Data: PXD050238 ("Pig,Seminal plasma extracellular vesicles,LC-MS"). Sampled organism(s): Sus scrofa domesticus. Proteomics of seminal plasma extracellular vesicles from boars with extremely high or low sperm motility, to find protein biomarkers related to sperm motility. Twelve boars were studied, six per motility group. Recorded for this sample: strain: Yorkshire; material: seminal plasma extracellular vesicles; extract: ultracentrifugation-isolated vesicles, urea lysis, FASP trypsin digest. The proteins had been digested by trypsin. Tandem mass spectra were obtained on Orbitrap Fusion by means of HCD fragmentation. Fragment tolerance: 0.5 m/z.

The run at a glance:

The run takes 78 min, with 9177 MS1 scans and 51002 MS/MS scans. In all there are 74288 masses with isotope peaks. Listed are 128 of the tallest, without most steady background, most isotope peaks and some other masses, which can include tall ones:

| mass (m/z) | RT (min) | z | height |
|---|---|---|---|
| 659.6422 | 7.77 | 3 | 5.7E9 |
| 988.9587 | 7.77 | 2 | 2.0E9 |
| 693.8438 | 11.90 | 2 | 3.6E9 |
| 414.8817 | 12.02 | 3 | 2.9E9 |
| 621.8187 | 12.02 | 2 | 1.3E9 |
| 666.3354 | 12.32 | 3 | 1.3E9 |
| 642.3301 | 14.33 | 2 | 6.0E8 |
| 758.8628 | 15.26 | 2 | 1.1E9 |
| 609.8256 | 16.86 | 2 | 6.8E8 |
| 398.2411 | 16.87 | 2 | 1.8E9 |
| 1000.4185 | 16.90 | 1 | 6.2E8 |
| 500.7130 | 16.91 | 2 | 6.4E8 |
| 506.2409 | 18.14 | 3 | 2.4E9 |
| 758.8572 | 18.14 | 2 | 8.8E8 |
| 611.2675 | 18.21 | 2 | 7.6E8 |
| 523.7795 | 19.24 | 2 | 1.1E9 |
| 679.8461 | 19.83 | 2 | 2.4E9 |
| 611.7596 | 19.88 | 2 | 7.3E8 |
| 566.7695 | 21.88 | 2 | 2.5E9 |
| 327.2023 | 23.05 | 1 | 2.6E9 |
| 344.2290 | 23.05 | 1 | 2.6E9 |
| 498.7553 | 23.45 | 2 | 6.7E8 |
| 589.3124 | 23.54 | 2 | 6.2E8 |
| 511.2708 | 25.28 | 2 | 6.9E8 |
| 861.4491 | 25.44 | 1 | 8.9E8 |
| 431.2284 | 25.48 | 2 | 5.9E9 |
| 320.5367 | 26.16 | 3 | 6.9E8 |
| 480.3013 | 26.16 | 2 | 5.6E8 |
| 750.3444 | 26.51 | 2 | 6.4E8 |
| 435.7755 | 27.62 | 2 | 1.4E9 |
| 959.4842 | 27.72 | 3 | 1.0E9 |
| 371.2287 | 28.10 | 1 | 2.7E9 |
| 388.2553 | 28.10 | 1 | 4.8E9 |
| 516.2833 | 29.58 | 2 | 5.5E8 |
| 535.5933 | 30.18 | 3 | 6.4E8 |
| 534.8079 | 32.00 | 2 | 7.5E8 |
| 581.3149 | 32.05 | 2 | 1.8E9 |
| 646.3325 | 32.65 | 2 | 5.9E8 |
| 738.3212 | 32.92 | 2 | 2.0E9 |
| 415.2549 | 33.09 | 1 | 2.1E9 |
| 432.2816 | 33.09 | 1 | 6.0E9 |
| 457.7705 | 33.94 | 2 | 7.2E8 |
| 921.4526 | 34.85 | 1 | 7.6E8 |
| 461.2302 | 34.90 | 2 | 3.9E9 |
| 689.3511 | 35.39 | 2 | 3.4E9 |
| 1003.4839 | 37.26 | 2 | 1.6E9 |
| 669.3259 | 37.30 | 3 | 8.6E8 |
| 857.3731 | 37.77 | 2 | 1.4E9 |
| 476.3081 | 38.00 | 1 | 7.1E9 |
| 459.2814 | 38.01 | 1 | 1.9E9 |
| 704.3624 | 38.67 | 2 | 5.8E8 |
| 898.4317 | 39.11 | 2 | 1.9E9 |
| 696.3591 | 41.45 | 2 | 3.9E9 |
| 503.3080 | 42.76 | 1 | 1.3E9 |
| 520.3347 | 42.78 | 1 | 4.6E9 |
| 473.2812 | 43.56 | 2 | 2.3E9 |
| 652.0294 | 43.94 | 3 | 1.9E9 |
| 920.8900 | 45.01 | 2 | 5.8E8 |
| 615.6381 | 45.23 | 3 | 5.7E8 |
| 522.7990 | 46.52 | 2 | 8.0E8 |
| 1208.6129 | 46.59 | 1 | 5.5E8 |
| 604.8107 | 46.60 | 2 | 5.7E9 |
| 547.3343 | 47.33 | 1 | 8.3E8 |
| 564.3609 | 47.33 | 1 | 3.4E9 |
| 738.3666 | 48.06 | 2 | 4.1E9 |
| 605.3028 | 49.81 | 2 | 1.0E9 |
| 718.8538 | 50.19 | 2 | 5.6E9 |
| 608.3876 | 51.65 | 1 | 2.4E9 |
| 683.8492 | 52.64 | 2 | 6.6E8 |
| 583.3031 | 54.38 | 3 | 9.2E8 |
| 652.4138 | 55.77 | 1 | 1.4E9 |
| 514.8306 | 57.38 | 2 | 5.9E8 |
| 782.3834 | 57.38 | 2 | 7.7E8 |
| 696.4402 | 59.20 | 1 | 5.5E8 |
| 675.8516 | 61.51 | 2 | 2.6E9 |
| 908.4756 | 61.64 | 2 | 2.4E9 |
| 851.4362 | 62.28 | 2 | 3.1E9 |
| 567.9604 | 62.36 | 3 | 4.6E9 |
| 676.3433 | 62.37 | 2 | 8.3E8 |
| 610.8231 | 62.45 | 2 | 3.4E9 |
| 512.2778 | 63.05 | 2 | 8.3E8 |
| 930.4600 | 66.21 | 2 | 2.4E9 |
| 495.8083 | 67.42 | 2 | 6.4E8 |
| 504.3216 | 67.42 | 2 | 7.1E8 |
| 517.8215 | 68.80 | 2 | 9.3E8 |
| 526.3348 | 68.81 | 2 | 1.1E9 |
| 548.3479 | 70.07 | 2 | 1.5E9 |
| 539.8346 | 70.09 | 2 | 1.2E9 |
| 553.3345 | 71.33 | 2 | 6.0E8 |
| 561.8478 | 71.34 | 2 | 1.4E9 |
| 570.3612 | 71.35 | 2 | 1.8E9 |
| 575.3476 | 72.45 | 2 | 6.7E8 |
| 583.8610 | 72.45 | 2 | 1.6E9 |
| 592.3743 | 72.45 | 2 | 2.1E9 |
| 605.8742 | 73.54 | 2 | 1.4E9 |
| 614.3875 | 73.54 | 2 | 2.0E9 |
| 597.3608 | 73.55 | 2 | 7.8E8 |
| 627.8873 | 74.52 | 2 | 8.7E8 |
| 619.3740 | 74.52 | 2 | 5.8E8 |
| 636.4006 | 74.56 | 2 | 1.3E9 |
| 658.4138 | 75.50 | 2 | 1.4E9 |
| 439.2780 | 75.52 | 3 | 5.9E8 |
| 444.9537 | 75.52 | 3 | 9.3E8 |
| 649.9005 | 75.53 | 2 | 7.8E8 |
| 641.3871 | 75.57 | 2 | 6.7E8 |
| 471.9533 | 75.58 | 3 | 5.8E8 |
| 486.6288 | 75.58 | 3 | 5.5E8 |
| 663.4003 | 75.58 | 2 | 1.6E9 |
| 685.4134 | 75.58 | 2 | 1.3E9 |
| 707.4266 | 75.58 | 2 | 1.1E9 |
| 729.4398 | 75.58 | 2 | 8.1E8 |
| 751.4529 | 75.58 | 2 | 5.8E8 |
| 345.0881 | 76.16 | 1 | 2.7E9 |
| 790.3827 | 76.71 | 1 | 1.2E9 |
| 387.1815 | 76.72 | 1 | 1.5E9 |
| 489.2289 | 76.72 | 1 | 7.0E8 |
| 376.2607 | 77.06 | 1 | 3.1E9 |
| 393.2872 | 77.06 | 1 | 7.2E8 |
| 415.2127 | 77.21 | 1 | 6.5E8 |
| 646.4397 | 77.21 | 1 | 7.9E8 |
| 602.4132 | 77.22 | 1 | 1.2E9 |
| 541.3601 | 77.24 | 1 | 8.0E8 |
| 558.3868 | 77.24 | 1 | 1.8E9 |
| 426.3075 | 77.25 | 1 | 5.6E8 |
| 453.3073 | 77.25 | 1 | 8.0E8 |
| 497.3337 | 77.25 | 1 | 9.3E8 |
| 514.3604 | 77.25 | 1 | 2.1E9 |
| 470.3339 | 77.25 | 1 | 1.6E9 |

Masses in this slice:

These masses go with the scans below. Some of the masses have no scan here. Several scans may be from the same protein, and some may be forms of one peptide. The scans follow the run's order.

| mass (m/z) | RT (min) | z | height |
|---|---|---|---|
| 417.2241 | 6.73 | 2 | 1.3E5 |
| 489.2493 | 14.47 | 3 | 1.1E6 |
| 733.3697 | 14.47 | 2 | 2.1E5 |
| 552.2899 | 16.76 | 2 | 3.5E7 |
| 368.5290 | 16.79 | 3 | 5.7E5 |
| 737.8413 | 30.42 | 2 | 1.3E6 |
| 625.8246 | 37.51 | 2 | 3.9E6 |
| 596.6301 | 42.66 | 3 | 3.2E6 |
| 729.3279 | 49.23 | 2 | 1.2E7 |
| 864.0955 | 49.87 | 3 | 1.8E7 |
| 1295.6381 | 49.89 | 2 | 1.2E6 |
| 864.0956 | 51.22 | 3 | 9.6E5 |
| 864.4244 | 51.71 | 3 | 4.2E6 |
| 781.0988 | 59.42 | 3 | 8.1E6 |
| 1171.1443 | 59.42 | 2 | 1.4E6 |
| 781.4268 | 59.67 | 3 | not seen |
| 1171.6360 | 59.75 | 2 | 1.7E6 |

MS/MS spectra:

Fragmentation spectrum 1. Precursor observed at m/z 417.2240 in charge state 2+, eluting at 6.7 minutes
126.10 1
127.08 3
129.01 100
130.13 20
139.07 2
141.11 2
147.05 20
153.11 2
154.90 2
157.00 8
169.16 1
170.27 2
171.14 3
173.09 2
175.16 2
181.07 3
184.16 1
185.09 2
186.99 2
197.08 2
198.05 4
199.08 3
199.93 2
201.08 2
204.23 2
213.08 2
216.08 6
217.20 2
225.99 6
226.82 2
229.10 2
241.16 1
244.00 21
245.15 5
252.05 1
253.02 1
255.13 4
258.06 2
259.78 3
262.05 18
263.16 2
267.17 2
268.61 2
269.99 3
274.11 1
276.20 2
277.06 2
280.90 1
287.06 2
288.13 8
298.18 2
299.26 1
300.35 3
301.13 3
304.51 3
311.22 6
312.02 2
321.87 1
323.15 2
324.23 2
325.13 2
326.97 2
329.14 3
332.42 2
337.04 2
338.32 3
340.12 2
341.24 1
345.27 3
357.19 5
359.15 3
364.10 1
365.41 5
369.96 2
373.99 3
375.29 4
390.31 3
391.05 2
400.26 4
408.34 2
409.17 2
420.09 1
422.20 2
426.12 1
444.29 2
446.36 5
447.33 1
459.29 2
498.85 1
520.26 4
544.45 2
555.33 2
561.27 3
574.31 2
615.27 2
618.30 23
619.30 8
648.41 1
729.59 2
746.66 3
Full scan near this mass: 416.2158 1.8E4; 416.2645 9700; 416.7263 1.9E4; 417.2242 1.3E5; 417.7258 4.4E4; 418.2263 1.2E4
Interpretation: SKGDALDK - 0.95
Source protein: BAR/IMD domain-containing adapter protein 2 (A0A480K796)
Annotation: 129.01 (y1-H2O) | 618.30 (y6) | 244.00 (y2-H2O) | 147.05 (y1) | 262.05 (y2) | 619.30 (y6 13C) | 216.08 (b2) | 357.19 (y3-H2O) | 446.36 (y4) | 375.29 (y3) | 198.05 (b2-H2O) | 255.13 (b3-H2O) | 561.27 (y5) | 447.33 (y4 13C)

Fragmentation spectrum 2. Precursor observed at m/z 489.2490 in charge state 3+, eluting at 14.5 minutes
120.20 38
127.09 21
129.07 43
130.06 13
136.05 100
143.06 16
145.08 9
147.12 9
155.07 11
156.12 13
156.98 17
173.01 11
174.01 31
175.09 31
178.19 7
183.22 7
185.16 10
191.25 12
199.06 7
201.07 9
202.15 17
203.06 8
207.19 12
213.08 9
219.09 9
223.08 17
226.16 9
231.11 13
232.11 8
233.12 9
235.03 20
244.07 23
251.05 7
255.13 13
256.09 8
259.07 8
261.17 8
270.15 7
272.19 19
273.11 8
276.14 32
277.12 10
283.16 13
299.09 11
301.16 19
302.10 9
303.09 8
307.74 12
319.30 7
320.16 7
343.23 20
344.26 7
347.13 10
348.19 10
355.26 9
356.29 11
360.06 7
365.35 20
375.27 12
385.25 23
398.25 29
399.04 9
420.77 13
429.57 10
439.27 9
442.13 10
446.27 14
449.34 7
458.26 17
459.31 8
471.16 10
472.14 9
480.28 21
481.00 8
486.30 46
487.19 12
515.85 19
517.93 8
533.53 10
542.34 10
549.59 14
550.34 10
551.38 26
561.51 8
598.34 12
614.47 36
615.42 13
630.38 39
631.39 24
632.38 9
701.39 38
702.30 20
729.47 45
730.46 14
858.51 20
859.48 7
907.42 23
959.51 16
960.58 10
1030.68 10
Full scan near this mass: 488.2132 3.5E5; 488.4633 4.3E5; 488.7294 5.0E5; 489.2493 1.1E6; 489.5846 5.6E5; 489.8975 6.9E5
Interpretation: NSYAATEN(deam)KTLPR - 0.98
Source protein: BAR/IMD domain-containing adapter protein 2 (A0A480K796)
Annotation: 136.05 (immonium Y) | 486.30 (y4) | 729.47 (y6) | 614.47 (y5) | 175.09 (y1) | 174.01 (a2) | 551.38 (y10++) | 385.25 (y3) | 480.28 (y8++) | 858.51 (y7) | 365.35 (y6++) | 272.19 (y2) | 515.85 (y9++) | 202.15 (b2) | 959.51 (y8) | 730.46 (y6 13C) | 255.13 (y2-NH3) | 615.42 (y5 13C) | 487.19 (y4 13C) | 348.19 (b3-NH3) | 347.13 (b3-H2O) | 1030.68 (y9) | 960.58 (y8 13C) | 859.48 (y7 13C) | 183.22 (b3++)

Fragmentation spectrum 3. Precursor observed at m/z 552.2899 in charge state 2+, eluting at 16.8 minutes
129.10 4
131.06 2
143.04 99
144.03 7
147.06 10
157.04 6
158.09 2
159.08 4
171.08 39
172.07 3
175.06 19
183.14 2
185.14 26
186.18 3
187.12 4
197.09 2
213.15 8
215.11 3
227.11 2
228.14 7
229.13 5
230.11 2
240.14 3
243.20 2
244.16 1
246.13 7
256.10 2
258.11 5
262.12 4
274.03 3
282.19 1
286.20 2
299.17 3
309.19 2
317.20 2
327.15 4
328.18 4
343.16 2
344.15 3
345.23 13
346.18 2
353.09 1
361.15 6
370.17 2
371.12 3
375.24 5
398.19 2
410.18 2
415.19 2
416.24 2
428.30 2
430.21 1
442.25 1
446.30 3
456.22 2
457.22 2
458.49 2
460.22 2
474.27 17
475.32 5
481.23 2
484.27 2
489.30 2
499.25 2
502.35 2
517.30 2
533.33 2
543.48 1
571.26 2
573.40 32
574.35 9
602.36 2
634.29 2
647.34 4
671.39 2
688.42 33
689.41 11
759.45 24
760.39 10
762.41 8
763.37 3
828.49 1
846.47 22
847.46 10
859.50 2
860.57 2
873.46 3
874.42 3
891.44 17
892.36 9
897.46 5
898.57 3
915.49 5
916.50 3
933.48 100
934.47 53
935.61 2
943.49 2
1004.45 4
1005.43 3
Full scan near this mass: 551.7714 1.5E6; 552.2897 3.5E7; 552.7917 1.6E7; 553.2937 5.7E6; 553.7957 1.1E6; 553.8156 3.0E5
Interpretation: AVSSADVEVAR - 0.99
Source protein: BAR/IMD domain-containing adapter protein 2 (A0A480K796)
Annotation: 933.48 (y9) | 143.04 (a2) | 934.47 (y9 13C) | 171.08 (b2) | 688.42 (y6) | 573.40 (y5) | 759.45 (y7) | 846.47 (y8) | 175.06 (y1) | 474.27 (y4) | 345.23 (b4 or y3) | 689.41 (y6 13C) | 760.39 (y7 13C) | 847.46 (y8 13C) | 574.35 (y5 13C) | 228.14 (y2-H2O) | 246.13 (y2) | 157.04 (y1-H2O) | 258.11 (b3) | 915.49 (y9-H2O) | 475.32 (y4 13C) | 240.14 (b3-H2O) | 317.20 (a4) | 671.39 (y6-NH3) | 602.36 (a7) | 416.24 (b5)

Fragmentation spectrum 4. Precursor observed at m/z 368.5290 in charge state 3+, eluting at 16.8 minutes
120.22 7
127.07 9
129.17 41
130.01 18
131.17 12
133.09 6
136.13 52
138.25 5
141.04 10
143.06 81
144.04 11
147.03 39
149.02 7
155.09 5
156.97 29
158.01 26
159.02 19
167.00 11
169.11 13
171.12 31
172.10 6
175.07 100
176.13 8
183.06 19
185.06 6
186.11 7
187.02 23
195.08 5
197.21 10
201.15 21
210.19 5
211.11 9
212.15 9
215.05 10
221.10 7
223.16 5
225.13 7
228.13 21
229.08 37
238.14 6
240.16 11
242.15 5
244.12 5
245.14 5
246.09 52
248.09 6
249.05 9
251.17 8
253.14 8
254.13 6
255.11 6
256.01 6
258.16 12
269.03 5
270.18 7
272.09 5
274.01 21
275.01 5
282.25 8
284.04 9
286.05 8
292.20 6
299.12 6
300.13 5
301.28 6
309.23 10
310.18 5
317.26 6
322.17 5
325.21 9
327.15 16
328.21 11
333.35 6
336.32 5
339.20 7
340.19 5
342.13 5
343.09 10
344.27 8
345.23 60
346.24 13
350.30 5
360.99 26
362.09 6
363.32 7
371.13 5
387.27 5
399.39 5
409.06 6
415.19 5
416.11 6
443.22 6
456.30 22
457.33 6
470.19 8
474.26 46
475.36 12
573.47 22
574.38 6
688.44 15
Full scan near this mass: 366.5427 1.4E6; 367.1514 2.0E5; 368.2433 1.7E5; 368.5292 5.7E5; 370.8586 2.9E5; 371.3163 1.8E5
The same neutral mass as scan 3, in a different charge state and at about the same time. Recurring here: scan 3's b2, b3, y1, y2, y4, y5 and y6.
Interpretation: AVSSADVEVAR - 0.99
Source protein: BAR/IMD domain-containing adapter protein 2 (A0A480K796)
Annotation: 175.07 (y1) | 143.06 (a2) | 345.23 (y3 or b4) | 246.09 (y2) | 474.26 (y4) | 171.12 (b2) | 573.47 (y5) | 456.30 (y4-H2O or b10-H2O++) | 228.13 (y2-H2O) | 327.15 (b4-H2O or y3-H2O) | 688.44 (y6) | 258.16 (b3) | 475.36 (y4 13C) | 240.16 (b3-H2O) | 574.38 (y5 13C)

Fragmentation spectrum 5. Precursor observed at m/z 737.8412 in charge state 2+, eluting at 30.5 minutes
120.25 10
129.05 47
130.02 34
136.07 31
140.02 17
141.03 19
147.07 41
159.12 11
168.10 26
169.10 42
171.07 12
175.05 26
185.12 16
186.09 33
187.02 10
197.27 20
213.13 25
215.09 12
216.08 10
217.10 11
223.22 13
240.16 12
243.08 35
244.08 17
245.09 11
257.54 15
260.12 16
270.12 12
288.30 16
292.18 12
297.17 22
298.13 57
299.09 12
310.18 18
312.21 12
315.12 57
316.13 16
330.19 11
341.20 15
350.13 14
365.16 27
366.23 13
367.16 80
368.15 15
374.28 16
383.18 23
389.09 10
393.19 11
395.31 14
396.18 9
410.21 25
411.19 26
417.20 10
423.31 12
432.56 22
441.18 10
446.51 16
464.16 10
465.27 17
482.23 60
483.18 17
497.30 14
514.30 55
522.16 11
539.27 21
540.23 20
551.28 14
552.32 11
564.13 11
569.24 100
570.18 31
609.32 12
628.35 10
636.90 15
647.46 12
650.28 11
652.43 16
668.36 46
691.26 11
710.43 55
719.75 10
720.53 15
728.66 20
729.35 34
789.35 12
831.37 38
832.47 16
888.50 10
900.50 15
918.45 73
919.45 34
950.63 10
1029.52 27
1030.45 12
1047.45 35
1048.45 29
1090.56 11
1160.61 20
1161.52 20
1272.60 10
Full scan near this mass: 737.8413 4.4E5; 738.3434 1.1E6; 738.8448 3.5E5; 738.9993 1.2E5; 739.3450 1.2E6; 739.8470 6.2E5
Interpretation: QGELESYVSDGYK - 0.99
Source protein: BAR/IMD domain-containing adapter protein 2 (A0A480K796)
Annotation: 569.24 (y5) | 367.16 (y3) | 918.45 (y8) | 482.23 (y4) | 298.13 (b3-NH3) | 315.12 (b3) | 129.05 (y1-H2O) | 668.36 (y6) | 169.10 (b2-NH3) | 147.07 (y1) | 831.37 (y7) | 1047.45 (y9) | 919.45 (y8 13C) | 186.09 (b2) | 570.18 (y5 13C) | 136.07 (immonium Y) | 1048.45 (y9 13C) | 411.19 (b4-NH3) | 168.10 (b2-H2O) | 410.21 (b4-H2O) | 297.17 (b3-H2O) | 539.27 (b5-H2O) | 1160.61 (y10) | 310.18 (y2) | 483.18 (y4 13C) | 832.47 (y7 13C) | 368.15 (y3 13C) | 551.28 (y5-H2O) | 350.13 (y3-NH3) | 789.35 (b7-H2O) | 292.18 (y2-H2O) | 650.28 (y6-H2O) | 464.16 (y4-H2O) | 1272.60 (y11-NH3) | 888.50 (b8-H2O)

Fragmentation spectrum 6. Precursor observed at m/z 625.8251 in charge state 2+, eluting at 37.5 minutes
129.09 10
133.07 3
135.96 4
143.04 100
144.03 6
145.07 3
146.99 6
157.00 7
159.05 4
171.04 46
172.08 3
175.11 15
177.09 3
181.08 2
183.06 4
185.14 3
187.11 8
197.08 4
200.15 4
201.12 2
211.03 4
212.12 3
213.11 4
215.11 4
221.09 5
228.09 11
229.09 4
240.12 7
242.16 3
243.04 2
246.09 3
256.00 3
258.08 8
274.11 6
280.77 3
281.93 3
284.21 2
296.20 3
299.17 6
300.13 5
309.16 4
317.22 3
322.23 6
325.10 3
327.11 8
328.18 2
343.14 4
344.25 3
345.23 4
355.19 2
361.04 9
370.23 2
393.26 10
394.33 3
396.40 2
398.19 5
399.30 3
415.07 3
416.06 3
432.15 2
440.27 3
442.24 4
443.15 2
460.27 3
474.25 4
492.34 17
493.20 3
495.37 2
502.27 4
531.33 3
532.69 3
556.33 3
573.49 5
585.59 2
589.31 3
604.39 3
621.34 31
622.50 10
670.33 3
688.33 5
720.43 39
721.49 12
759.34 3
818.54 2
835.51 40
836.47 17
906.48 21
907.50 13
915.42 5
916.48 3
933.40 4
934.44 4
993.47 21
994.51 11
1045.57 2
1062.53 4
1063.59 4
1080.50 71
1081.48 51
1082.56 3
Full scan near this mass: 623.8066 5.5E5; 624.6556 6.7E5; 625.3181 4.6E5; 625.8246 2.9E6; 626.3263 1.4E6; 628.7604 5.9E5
Compared with scan 3, this peptide measures about 147.07 Da heavier. Shared peaks include scan 3's b2 and b3. Moved by the same mass: that scan's y1 to 322.23 (y2 here), y2 to 393.26 (y3 here), y4 to 621.34 (y5 here), y5 to 720.43 (y6 here), y6 to 835.51 (y7 here).
Interpretation: AVSSADVEVARF - 0.99
Source protein: BAR/IMD domain-containing adapter protein 2 (A0A480K796)
Annotation: 143.04 (a2) | 1080.50 (y10) | 1081.48 (y10 13C) | 171.04 (b2) | 835.51 (y7) | 720.43 (y6) | 621.34 (y5) | 906.48 (y8) | 993.47 (y9) | 836.47 (y7 13C) | 492.34 (y4) | 907.50 (y8 13C) | 721.49 (y6 13C) | 994.51 (y9 13C) | 622.50 (y5 13C) | 393.26 (y3) | 361.04 (y6++) | 327.11 (b4-H2O) | 258.08 (b3) | 240.12 (b3-H2O) | 322.23 (y2) | 398.19 (b5-H2O) | 345.23 (b4) | 474.25 (y4-H2O) | 1062.53 (y10-H2O) | 317.22 (a4) | 531.33 (b6) | 493.20 (y4 13C) | 759.34 (b8) | 394.33 (y3 13C)

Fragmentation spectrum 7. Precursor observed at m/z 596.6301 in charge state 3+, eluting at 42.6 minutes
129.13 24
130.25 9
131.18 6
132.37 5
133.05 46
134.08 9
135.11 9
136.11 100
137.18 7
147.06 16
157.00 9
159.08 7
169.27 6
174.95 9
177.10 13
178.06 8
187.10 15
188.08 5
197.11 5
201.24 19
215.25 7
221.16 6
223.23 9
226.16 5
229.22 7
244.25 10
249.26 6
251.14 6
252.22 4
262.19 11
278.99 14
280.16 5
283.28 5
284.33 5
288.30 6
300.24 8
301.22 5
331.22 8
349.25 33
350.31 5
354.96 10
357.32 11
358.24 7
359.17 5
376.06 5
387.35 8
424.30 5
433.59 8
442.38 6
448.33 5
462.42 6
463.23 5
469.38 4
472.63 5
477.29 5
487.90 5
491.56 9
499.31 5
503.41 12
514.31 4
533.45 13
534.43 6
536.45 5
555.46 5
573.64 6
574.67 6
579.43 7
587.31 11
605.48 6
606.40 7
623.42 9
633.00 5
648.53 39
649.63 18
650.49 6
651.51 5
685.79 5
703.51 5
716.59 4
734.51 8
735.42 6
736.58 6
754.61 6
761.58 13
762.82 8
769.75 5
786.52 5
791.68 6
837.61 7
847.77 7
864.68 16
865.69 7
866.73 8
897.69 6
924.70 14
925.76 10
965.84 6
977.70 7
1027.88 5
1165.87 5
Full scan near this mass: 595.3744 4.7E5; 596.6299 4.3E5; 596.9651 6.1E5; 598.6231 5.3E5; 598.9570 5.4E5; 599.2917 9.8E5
Interpretation: YSDKELQYIDAISN(deam)K - 0.99
Source protein: BAR/IMD domain-containing adapter protein 2 (A0A480K796)
Annotation: 136.11 (immonium Y) | 648.53 (y6) | 349.25 (y3) | 129.13 (y1-H2O) | 649.63 (y6 13C) | 147.06 (y1) | 864.68 (b7) | 924.70 (y8) | 761.58 (y7) | 533.45 (y5) | 262.19 (y2) | 244.25 (y2-H2O) | 925.76 (y8 13C) | 223.23 (a2) | 623.42 (b5) | 865.69 (b7 13C) | 606.40 (b5-NH3) | 736.58 (b6) | 251.14 (b2) | 462.42 (y4) | 350.31 (y3 13C) | 1165.87 (y10)

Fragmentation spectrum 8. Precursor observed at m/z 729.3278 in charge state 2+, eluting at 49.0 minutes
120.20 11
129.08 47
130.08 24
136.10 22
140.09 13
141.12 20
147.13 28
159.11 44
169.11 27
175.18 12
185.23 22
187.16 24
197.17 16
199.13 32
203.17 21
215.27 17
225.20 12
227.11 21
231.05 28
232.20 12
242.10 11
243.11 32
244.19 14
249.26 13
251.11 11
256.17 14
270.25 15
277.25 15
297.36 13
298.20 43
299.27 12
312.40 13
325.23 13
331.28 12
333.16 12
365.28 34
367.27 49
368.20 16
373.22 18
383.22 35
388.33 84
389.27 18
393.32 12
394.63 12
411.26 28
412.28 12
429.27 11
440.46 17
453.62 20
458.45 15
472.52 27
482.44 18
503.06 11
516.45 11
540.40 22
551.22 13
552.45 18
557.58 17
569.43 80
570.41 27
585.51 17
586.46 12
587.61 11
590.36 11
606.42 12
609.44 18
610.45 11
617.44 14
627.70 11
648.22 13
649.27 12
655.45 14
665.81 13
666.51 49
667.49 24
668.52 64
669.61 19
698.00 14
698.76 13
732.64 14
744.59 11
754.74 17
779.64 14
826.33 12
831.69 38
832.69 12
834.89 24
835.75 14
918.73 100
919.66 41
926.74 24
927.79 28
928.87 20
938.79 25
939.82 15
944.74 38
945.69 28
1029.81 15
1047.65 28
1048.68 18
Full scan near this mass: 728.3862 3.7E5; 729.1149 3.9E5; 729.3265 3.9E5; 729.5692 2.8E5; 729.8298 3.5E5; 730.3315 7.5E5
Relative to scan 5, this peptide measures about 17.03 Da lighter. The peaks in common include scan 5's y1, y3, y4, y5, y6, y7, y8 and y9. Shifted by that mass: scan 5's b2 to 169.11, b3 to 298.20.
Interpretation: (pyro)-QGELESYVSDGYK - 0.99
Source protein: BAR/IMD domain-containing adapter protein 2 (A0A480K796)
Annotation: 918.73 (y8) | 569.43 (y5) | 668.52 (y6) | 367.27 (y3) | 129.08 (y1-H2O) | 298.20 (b3) | 919.66 (y8 13C) | 831.69 (y7) | 411.26 (b4) | 1047.65 (y9) | 147.13 (y1) | 570.41 (y5 13C) | 169.11 (b2) | 540.40 (b5) | 136.10 (immonium Y) | 141.12 (a2) | 669.61 (y6 13C) | 1048.68 (y9 13C) | 482.44 (y4) | 609.44 (b6-H2O) | 368.20 (y3 13C) | 270.25 (a3) | 832.69 (y7 13C) | 393.32 (b4-H2O)

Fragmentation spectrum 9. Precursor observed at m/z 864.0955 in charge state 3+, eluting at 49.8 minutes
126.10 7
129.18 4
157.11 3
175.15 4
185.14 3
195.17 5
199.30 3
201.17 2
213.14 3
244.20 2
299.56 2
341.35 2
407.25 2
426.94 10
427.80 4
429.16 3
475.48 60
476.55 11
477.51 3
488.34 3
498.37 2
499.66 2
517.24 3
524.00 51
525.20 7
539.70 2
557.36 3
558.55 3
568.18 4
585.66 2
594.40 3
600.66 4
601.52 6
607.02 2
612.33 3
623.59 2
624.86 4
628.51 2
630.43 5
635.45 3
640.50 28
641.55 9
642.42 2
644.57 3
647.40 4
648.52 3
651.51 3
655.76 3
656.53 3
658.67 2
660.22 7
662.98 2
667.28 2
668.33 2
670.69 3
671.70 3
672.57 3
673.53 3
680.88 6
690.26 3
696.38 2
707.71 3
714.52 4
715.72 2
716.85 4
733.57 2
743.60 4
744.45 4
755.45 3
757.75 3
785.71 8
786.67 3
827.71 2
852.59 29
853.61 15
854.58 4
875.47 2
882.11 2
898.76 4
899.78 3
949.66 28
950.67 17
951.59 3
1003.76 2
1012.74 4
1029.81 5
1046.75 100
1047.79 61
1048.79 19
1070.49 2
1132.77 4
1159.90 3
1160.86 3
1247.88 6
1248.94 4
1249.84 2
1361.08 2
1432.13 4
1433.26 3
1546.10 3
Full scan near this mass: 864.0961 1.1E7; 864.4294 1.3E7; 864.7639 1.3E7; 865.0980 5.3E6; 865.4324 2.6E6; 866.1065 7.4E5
Interpretation: SSSTGNLLDKEDLALPPPDYGSASR - 0.99
Source protein: BAR/IMD domain-containing adapter protein 2 (A0A480K796)
Annotation: 1046.75 (y10) | 1047.79 (y10 13C) | 475.48 (y9++) | 524.00 (y10++) | 852.59 (y8) | 640.50 (y6) | 949.66 (y9) | 950.67 (y9 13C) | 853.61 (y8 13C) | 426.94 (y8++) | 641.55 (y6 13C) | 785.71 (y15-H2O++) | 1247.88 (b12) | 630.43 (b7-NH3) | 1248.94 (b12 13C) | 647.40 (b7) | 1132.77 (b11) | 1159.90 (y11) | 755.45 (y7) | 1003.76 (b10) | 875.47 (b9)

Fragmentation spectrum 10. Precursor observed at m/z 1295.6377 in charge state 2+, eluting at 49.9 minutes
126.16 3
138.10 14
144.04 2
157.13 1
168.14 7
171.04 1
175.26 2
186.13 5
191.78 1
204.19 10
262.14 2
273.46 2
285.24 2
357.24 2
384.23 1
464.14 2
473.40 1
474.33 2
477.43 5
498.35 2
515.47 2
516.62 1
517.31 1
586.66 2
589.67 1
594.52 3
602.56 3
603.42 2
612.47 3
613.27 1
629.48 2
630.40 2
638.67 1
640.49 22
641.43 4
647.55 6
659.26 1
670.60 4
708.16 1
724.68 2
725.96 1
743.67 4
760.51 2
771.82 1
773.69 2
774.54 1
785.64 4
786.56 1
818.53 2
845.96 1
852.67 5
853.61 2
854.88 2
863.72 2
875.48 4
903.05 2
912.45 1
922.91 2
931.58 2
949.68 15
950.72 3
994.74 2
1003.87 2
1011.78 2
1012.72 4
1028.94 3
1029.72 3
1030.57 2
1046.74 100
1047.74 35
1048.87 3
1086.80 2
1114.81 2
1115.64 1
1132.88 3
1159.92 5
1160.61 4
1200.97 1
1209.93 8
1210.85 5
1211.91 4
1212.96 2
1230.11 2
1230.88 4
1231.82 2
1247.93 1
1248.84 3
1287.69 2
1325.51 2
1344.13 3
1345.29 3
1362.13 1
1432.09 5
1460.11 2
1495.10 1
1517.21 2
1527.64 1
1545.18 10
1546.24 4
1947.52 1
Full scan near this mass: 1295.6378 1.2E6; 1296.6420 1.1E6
The same neutral mass as scan 9, at another charge and at about the same time. Shared peaks include scan 9's b7, b11, y6, y8, y9, y10 and y11.
Interpretation: SSSTGNLLDKEDLALPPPDYGSASR - 0.99
Source protein: BAR/IMD domain-containing adapter protein 2 (A0A480K796)
Annotation: 1046.74 (y10) | 1047.74 (y10 13C) | 640.49 (y6) | 949.68 (y9) | 1545.18 (b15) | 647.55 (b7) | 477.43 (y5) | 1432.09 (b14) | 852.67 (y8) | 1159.92 (y11) | 1546.24 (b15 13C) | 785.64 (y15-H2O++) | 743.67 (b8-NH3) | 641.43 (y6 13C) | 1132.88 (b11) | 950.72 (y9 13C) | 931.58 (y9-H2O) | 853.61 (y8 13C)

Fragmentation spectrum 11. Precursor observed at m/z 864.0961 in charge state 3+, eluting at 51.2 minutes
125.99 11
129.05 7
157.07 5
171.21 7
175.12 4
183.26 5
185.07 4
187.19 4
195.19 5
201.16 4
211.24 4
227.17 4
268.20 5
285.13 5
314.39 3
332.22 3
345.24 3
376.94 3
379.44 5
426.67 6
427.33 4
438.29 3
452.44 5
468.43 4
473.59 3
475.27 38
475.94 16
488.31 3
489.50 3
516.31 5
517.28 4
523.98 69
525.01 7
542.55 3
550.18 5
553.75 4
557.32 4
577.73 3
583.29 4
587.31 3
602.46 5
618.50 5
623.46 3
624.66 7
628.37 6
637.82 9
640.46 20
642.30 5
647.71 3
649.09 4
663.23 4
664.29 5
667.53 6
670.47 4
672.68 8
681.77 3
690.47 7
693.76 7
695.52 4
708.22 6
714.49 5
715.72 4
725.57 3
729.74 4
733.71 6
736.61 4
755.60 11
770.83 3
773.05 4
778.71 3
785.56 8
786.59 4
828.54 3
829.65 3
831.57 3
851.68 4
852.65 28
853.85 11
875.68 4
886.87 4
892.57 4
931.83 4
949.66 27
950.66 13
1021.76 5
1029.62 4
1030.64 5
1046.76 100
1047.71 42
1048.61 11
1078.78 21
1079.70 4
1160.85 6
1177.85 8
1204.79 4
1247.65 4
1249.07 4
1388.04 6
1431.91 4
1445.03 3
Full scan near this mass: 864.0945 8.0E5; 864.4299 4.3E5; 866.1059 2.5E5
The same precursor as scan 9. The peaks in common include scan 9's b9, y6, y7, y8, y9, y9++, y10 and y10++.
Interpretation: SSSTGNLLDKEDLALPPPDYGSASR - 0.90
Source protein: BAR/IMD domain-containing adapter protein 2 (A0A480K796)
Annotation: 1046.76 (y10) | 523.98 (y10++) | 1047.71 (y10 13C) | 475.27 (y9++) | 852.65 (y8) | 949.66 (y9) | 640.46 (y6) | 950.66 (y9 13C) | 853.85 (y8 13C) | 755.60 (y7) | 672.68 (y13++) | 785.56 (y15-H2O++) | 624.66 (b12++) | 1431.91 (b14) | 875.68 (b9) | 623.46 (y6-NH3)

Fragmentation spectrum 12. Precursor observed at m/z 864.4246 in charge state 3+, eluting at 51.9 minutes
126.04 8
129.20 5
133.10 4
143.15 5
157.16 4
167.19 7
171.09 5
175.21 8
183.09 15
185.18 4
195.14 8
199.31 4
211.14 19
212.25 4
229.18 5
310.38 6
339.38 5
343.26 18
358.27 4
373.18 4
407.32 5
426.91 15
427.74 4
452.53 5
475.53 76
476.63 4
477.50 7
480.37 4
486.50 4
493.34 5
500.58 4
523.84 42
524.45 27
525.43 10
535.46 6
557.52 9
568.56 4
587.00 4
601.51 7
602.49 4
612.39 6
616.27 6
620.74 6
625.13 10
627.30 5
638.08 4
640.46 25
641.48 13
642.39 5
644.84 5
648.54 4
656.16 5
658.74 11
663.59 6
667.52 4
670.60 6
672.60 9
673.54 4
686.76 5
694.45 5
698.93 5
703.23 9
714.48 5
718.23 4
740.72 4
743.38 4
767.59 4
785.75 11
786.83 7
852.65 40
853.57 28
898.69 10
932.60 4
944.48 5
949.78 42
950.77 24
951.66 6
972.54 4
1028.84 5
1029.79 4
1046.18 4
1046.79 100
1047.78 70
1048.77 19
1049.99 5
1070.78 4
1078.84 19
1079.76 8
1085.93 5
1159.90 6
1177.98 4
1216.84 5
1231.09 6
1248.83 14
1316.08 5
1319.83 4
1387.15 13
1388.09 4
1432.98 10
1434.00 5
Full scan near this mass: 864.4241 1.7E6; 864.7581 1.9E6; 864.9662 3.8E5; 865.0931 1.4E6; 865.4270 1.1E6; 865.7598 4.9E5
Against scan 11, this peptide measures about 0.99 Da heavier. Recurring here: that scan's b12++, y6, y8, y9, y9++, y10 and y10++.
Interpretation: SSSTGN(deam)LLDKEDLALPPPDYGSASR - 0.75 or something unlisted - 0.25
Source protein: BAR/IMD domain-containing adapter protein 2 (A0A480K796), if the peptide is right
Annotation: 1046.79 (y10) | 475.53 (y9++) | 1047.78 (y10 13C) | 949.78 (y9) | 523.84 (y10++) | 852.65 (y8) | 853.57 (y8 13C) | 640.46 (y6) | 950.77 (y9 13C) | 426.91 (y8++) | 1248.83 (b12) | 641.48 (y6 13C) | 785.75 (y15-H2O++) | 625.13 (b12++) | 1432.98 (b14) | 672.60 (y13++ or b13-H2O++) | 477.50 (y5) | 1159.90 (y11) | 535.46 (b6) | 1434.00 (b14 13C) | 648.54 (b7)

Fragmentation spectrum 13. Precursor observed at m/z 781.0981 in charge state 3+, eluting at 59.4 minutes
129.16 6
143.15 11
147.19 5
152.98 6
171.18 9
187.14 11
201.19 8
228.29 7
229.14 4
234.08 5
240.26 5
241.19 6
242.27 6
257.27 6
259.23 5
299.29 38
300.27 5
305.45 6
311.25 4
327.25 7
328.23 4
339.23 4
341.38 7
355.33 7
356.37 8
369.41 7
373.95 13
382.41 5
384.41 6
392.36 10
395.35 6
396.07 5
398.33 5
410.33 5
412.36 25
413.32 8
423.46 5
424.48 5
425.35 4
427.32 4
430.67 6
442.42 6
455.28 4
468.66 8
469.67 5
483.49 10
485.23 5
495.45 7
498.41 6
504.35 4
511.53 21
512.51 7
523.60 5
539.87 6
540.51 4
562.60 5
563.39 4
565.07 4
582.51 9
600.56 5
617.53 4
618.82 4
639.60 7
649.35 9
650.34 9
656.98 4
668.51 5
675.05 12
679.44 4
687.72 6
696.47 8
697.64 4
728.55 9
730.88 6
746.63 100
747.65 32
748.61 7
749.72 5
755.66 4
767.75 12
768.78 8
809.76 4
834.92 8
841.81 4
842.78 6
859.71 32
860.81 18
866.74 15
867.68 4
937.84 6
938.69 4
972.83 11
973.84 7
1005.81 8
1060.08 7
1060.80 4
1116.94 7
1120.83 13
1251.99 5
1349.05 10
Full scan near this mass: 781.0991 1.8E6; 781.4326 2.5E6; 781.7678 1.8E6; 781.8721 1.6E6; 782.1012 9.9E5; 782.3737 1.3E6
Interpretation: AVQLVQQVASSNGSILPSGLSASK - 0.99
Source protein: BAR/IMD domain-containing adapter protein 2 (A0A480K796)
Annotation: 746.63 (y8) | 299.29 (b3) | 859.71 (y9) | 747.65 (y8 13C) | 412.36 (b4) | 511.53 (b5) | 860.81 (y9 13C) | 866.74 (b8) | 373.95 (y8++) | 767.75 (b7) | 972.83 (y10) | 143.15 (a2) | 392.36 (y4) | 483.49 (a5) | 728.55 (y8-H2O) | 649.35 (y7) | 171.18 (b2) | 413.32 (b4 13C) | 512.51 (b5 13C) | 973.84 (y10 13C) | 1116.94 (y12) | 639.60 (b6) | 305.45 (y3) | 937.84 (b9) | 562.60 (y6) | 147.19 (y1) | 938.69 (b9 13C) | 867.68 (b8 13C)

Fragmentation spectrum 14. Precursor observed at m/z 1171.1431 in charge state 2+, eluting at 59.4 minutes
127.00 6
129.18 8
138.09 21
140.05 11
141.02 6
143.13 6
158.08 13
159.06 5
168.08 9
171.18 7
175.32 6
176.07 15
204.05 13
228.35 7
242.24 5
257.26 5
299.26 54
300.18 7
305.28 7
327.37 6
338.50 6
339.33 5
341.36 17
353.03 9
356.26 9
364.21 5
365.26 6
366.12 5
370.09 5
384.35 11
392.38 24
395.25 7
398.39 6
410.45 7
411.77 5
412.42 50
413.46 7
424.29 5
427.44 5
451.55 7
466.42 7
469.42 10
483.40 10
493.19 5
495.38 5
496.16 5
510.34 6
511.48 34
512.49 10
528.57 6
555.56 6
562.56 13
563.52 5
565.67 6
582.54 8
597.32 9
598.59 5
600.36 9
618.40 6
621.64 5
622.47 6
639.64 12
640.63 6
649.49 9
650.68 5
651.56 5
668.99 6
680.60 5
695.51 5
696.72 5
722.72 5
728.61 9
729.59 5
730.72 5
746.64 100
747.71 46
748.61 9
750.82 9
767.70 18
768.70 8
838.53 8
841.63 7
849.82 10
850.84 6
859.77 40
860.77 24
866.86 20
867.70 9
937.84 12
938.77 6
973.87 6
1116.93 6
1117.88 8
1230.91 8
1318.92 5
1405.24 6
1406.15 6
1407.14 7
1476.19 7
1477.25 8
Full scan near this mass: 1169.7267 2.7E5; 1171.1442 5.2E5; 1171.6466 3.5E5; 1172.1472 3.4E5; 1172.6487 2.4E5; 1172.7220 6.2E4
The same neutral mass as scan 13, in a different charge state and at about the same time. The peaks in common include that scan's b9, y3, y4, y6, y7, y8, y9 and y12.
Interpretation: AVQLVQQVASSNGSILPSGLSASK - 0.99
Source protein: BAR/IMD domain-containing adapter protein 2 (A0A480K796)
Annotation: 746.64 (y8) | 299.26 (b3) | 412.42 (b4) | 747.71 (y8 13C) | 859.77 (y9) | 511.48 (b5) | 392.38 (y4) | 860.77 (y9 13C) | 866.86 (b8) | 767.70 (b7) | 562.56 (y6) | 937.84 (b9) | 639.64 (b6) | 384.35 (a4) | 849.82 (b8-NH3) | 483.40 (a5) | 512.49 (b5 13C) | 728.61 (y8-H2O) | 750.82 (b7-NH3) | 649.49 (y7) | 867.70 (b8 13C) | 129.18 (y1-H2O) | 768.70 (b7 13C) | 1230.91 (y13) | 413.46 (b4 13C) | 841.63 (y9-H2O) | 305.28 (y3) | 938.77 (b9 13C) | 640.63 (b6 13C) | 1116.93 (y12) | 622.47 (b6-NH3) | 850.84 (b8-NH3 13C) | 621.64 (b6-H2O) | 650.68 (y7 13C) | 563.52 (y6 13C)

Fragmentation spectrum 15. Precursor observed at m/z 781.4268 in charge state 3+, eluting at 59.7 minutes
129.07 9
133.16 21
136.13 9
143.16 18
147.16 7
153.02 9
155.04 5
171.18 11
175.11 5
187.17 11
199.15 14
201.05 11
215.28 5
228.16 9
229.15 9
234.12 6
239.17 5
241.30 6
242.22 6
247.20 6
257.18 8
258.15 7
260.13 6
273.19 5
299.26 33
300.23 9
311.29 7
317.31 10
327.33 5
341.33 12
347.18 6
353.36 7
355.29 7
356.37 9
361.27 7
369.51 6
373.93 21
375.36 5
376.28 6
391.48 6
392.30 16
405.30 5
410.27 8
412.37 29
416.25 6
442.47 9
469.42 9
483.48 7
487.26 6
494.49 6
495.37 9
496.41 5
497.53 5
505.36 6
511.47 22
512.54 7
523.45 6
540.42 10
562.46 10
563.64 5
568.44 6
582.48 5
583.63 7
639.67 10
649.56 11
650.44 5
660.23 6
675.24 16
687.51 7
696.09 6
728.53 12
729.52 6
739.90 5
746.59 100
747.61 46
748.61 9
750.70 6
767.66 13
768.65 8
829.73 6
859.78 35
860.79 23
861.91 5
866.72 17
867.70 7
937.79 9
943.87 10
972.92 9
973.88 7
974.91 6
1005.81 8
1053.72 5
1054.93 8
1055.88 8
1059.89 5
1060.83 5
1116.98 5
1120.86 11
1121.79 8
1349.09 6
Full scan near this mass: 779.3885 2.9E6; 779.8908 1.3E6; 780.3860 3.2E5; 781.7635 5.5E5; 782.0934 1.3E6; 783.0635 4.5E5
Against scan 13, this peptide measures about 0.99 Da heavier. Recurring here: that scan's y1, y4, y6, y7, y8, y8++, y9 and y10.
Interpretation: AVQLVQQVASSN(deam)GSILPSGLSASK - 0.85 or something unlisted - 0.15
Source protein: BAR/IMD domain-containing adapter protein 2 (A0A480K796)
Annotation: 746.59 (y8) | 747.61 (y8 13C) | 859.78 (y9) | 299.26 (b3) | 412.37 (b4) | 860.79 (y9 13C) | 511.47 (b5) | 373.93 (y8++) | 143.16 (a2) | 866.72 (b8) | 392.30 (y4) | 767.66 (b7) | 728.53 (y8-H2O) | 649.56 (y7) | 171.18 (b2) | 562.46 (y6) | 639.67 (b6) | 937.79 (b9) | 972.92 (y10) | 768.65 (b7 13C) | 512.54 (b5 13C) | 867.70 (b8 13C) | 147.16 (y1) | 505.36 (y5) | 494.49 (b5-NH3) | 660.23 (y14++) | 650.44 (y7 13C) | 1059.89 (y11) | 563.64 (y6 13C)

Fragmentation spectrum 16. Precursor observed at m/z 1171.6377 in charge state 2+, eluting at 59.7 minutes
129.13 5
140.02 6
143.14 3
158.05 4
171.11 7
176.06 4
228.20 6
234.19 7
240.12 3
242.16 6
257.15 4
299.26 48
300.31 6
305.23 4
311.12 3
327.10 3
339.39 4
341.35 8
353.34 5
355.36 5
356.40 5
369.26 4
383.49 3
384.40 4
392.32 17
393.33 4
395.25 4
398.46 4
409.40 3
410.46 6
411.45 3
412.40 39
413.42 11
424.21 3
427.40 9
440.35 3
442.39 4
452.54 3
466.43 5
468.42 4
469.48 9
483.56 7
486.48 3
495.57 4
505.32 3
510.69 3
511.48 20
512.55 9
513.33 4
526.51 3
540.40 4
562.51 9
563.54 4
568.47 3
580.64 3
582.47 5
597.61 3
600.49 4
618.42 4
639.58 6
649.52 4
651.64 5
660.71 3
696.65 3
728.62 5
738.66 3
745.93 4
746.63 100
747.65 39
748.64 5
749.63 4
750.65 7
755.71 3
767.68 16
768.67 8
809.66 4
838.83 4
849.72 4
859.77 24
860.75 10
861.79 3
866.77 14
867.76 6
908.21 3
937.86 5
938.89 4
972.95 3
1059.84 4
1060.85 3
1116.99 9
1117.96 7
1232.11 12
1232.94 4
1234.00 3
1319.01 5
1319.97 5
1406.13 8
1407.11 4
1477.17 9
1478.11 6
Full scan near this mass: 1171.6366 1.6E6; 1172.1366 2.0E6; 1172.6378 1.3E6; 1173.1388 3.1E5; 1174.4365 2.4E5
The same neutral mass as scan 15, at another charge and at about the same time. Shared peaks include scan 15's b9, y4, y6, y7, y8, y9, y10 and y11.
Interpretation: AVQLVQQVASSN(deam)GSILPSGLSASK - 0.95
Source protein: BAR/IMD domain-containing adapter protein 2 (A0A480K796)
Annotation: 746.63 (y8) | 299.26 (b3) | 412.40 (b4) | 747.65 (y8 13C) | 859.77 (y9) | 511.48 (b5) | 392.32 (y4) | 767.68 (b7) | 866.77 (b8) | 1232.11 (y13) | 413.42 (b4 13C) | 860.75 (y9 13C) | 1116.99 (y12) | 512.55 (b5 13C) | 562.51 (y6) | 1477.17 (y16) | 768.67 (b7 13C) | 1117.96 (y12 13C) | 483.56 (a5) | 750.65 (b7-NH3) | 867.76 (b8 13C) | 639.58 (b6) | 1478.11 (y16 13C) | 937.86 (b9) | 1319.01 (y14) | 728.62 (y8-H2O) | 1319.97 (y14 13C) | 649.52 (y7) | 1232.94 (y13 13C) | 393.33 (y4 13C) | 563.54 (y6 13C) | 384.40 (a4) | 849.72 (b8-NH3) | 1059.84 (y11) | 972.95 (y10) | 1060.85 (y11 13C)

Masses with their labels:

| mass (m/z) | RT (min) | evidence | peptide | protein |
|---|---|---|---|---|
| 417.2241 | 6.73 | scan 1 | SKGDALDK | BAR/IMD domain-containing adapter protein 2 (A0A480K796) |
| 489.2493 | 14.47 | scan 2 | NSYAATEN(deam)KTLPR | BAR/IMD domain-containing adapter protein 2 (A0A480K796) |
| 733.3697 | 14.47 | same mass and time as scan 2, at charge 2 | NSYAATEN(deam)KTLPR | BAR/IMD domain-containing adapter protein 2 (A0A480K796) |
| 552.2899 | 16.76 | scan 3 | AVSSADVEVAR | BAR/IMD domain-containing adapter protein 2 (A0A480K796) |
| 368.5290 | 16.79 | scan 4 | AVSSADVEVAR | BAR/IMD domain-containing adapter protein 2 (A0A480K796) |
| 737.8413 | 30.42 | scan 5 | QGELESYVSDGYK | BAR/IMD domain-containing adapter protein 2 (A0A480K796) |
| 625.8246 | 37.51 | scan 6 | AVSSADVEVARF | BAR/IMD domain-containing adapter protein 2 (A0A480K796) |
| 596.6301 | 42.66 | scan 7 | YSDKELQYIDAISN(deam)K | BAR/IMD domain-containing adapter protein 2 (A0A480K796) |
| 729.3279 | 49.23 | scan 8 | (pyro)-QGELESYVSDGYK | BAR/IMD domain-containing adapter protein 2 (A0A480K796) |
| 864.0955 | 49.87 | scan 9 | SSSTGNLLDKEDLALPPPDYGSASR | BAR/IMD domain-containing adapter protein 2 (A0A480K796) |
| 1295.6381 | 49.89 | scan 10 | SSSTGNLLDKEDLALPPPDYGSASR | BAR/IMD domain-containing adapter protein 2 (A0A480K796) |
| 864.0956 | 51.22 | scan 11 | SSSTGNLLDKEDLALPPPDYGSASR | BAR/IMD domain-containing adapter protein 2 (A0A480K796) |
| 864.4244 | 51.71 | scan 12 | SSSTGN(deam)LLDKEDLALPPPDYGSASR (uncertain) | BAR/IMD domain-containing adapter protein 2 (A0A480K796), if the peptide is right |
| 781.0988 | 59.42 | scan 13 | AVQLVQQVASSNGSILPSGLSASK | BAR/IMD domain-containing adapter protein 2 (A0A480K796) |
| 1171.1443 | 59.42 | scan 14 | AVQLVQQVASSNGSILPSGLSASK | BAR/IMD domain-containing adapter protein 2 (A0A480K796) |
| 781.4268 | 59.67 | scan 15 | AVQLVQQVASSN(deam)GSILPSGLSASK | BAR/IMD domain-containing adapter protein 2 (A0A480K796) |
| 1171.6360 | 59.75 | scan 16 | AVQLVQQVASSN(deam)GSILPSGLSASK | BAR/IMD domain-containing adapter protein 2 (A0A480K796) |

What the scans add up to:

- Scans 1, 2, 3, 4, 5, 6, 7, 8, 9, 10, 11, 13, 14, 15 and 16: 8 peptides of BAR/IMD domain-containing adapter protein 2 (A0A480K796). These scans cover residues 158-165, 186-213, 269-292, 381-393, 482-506 and 539-550 of its 550 residues. Scan 12 may belong here too.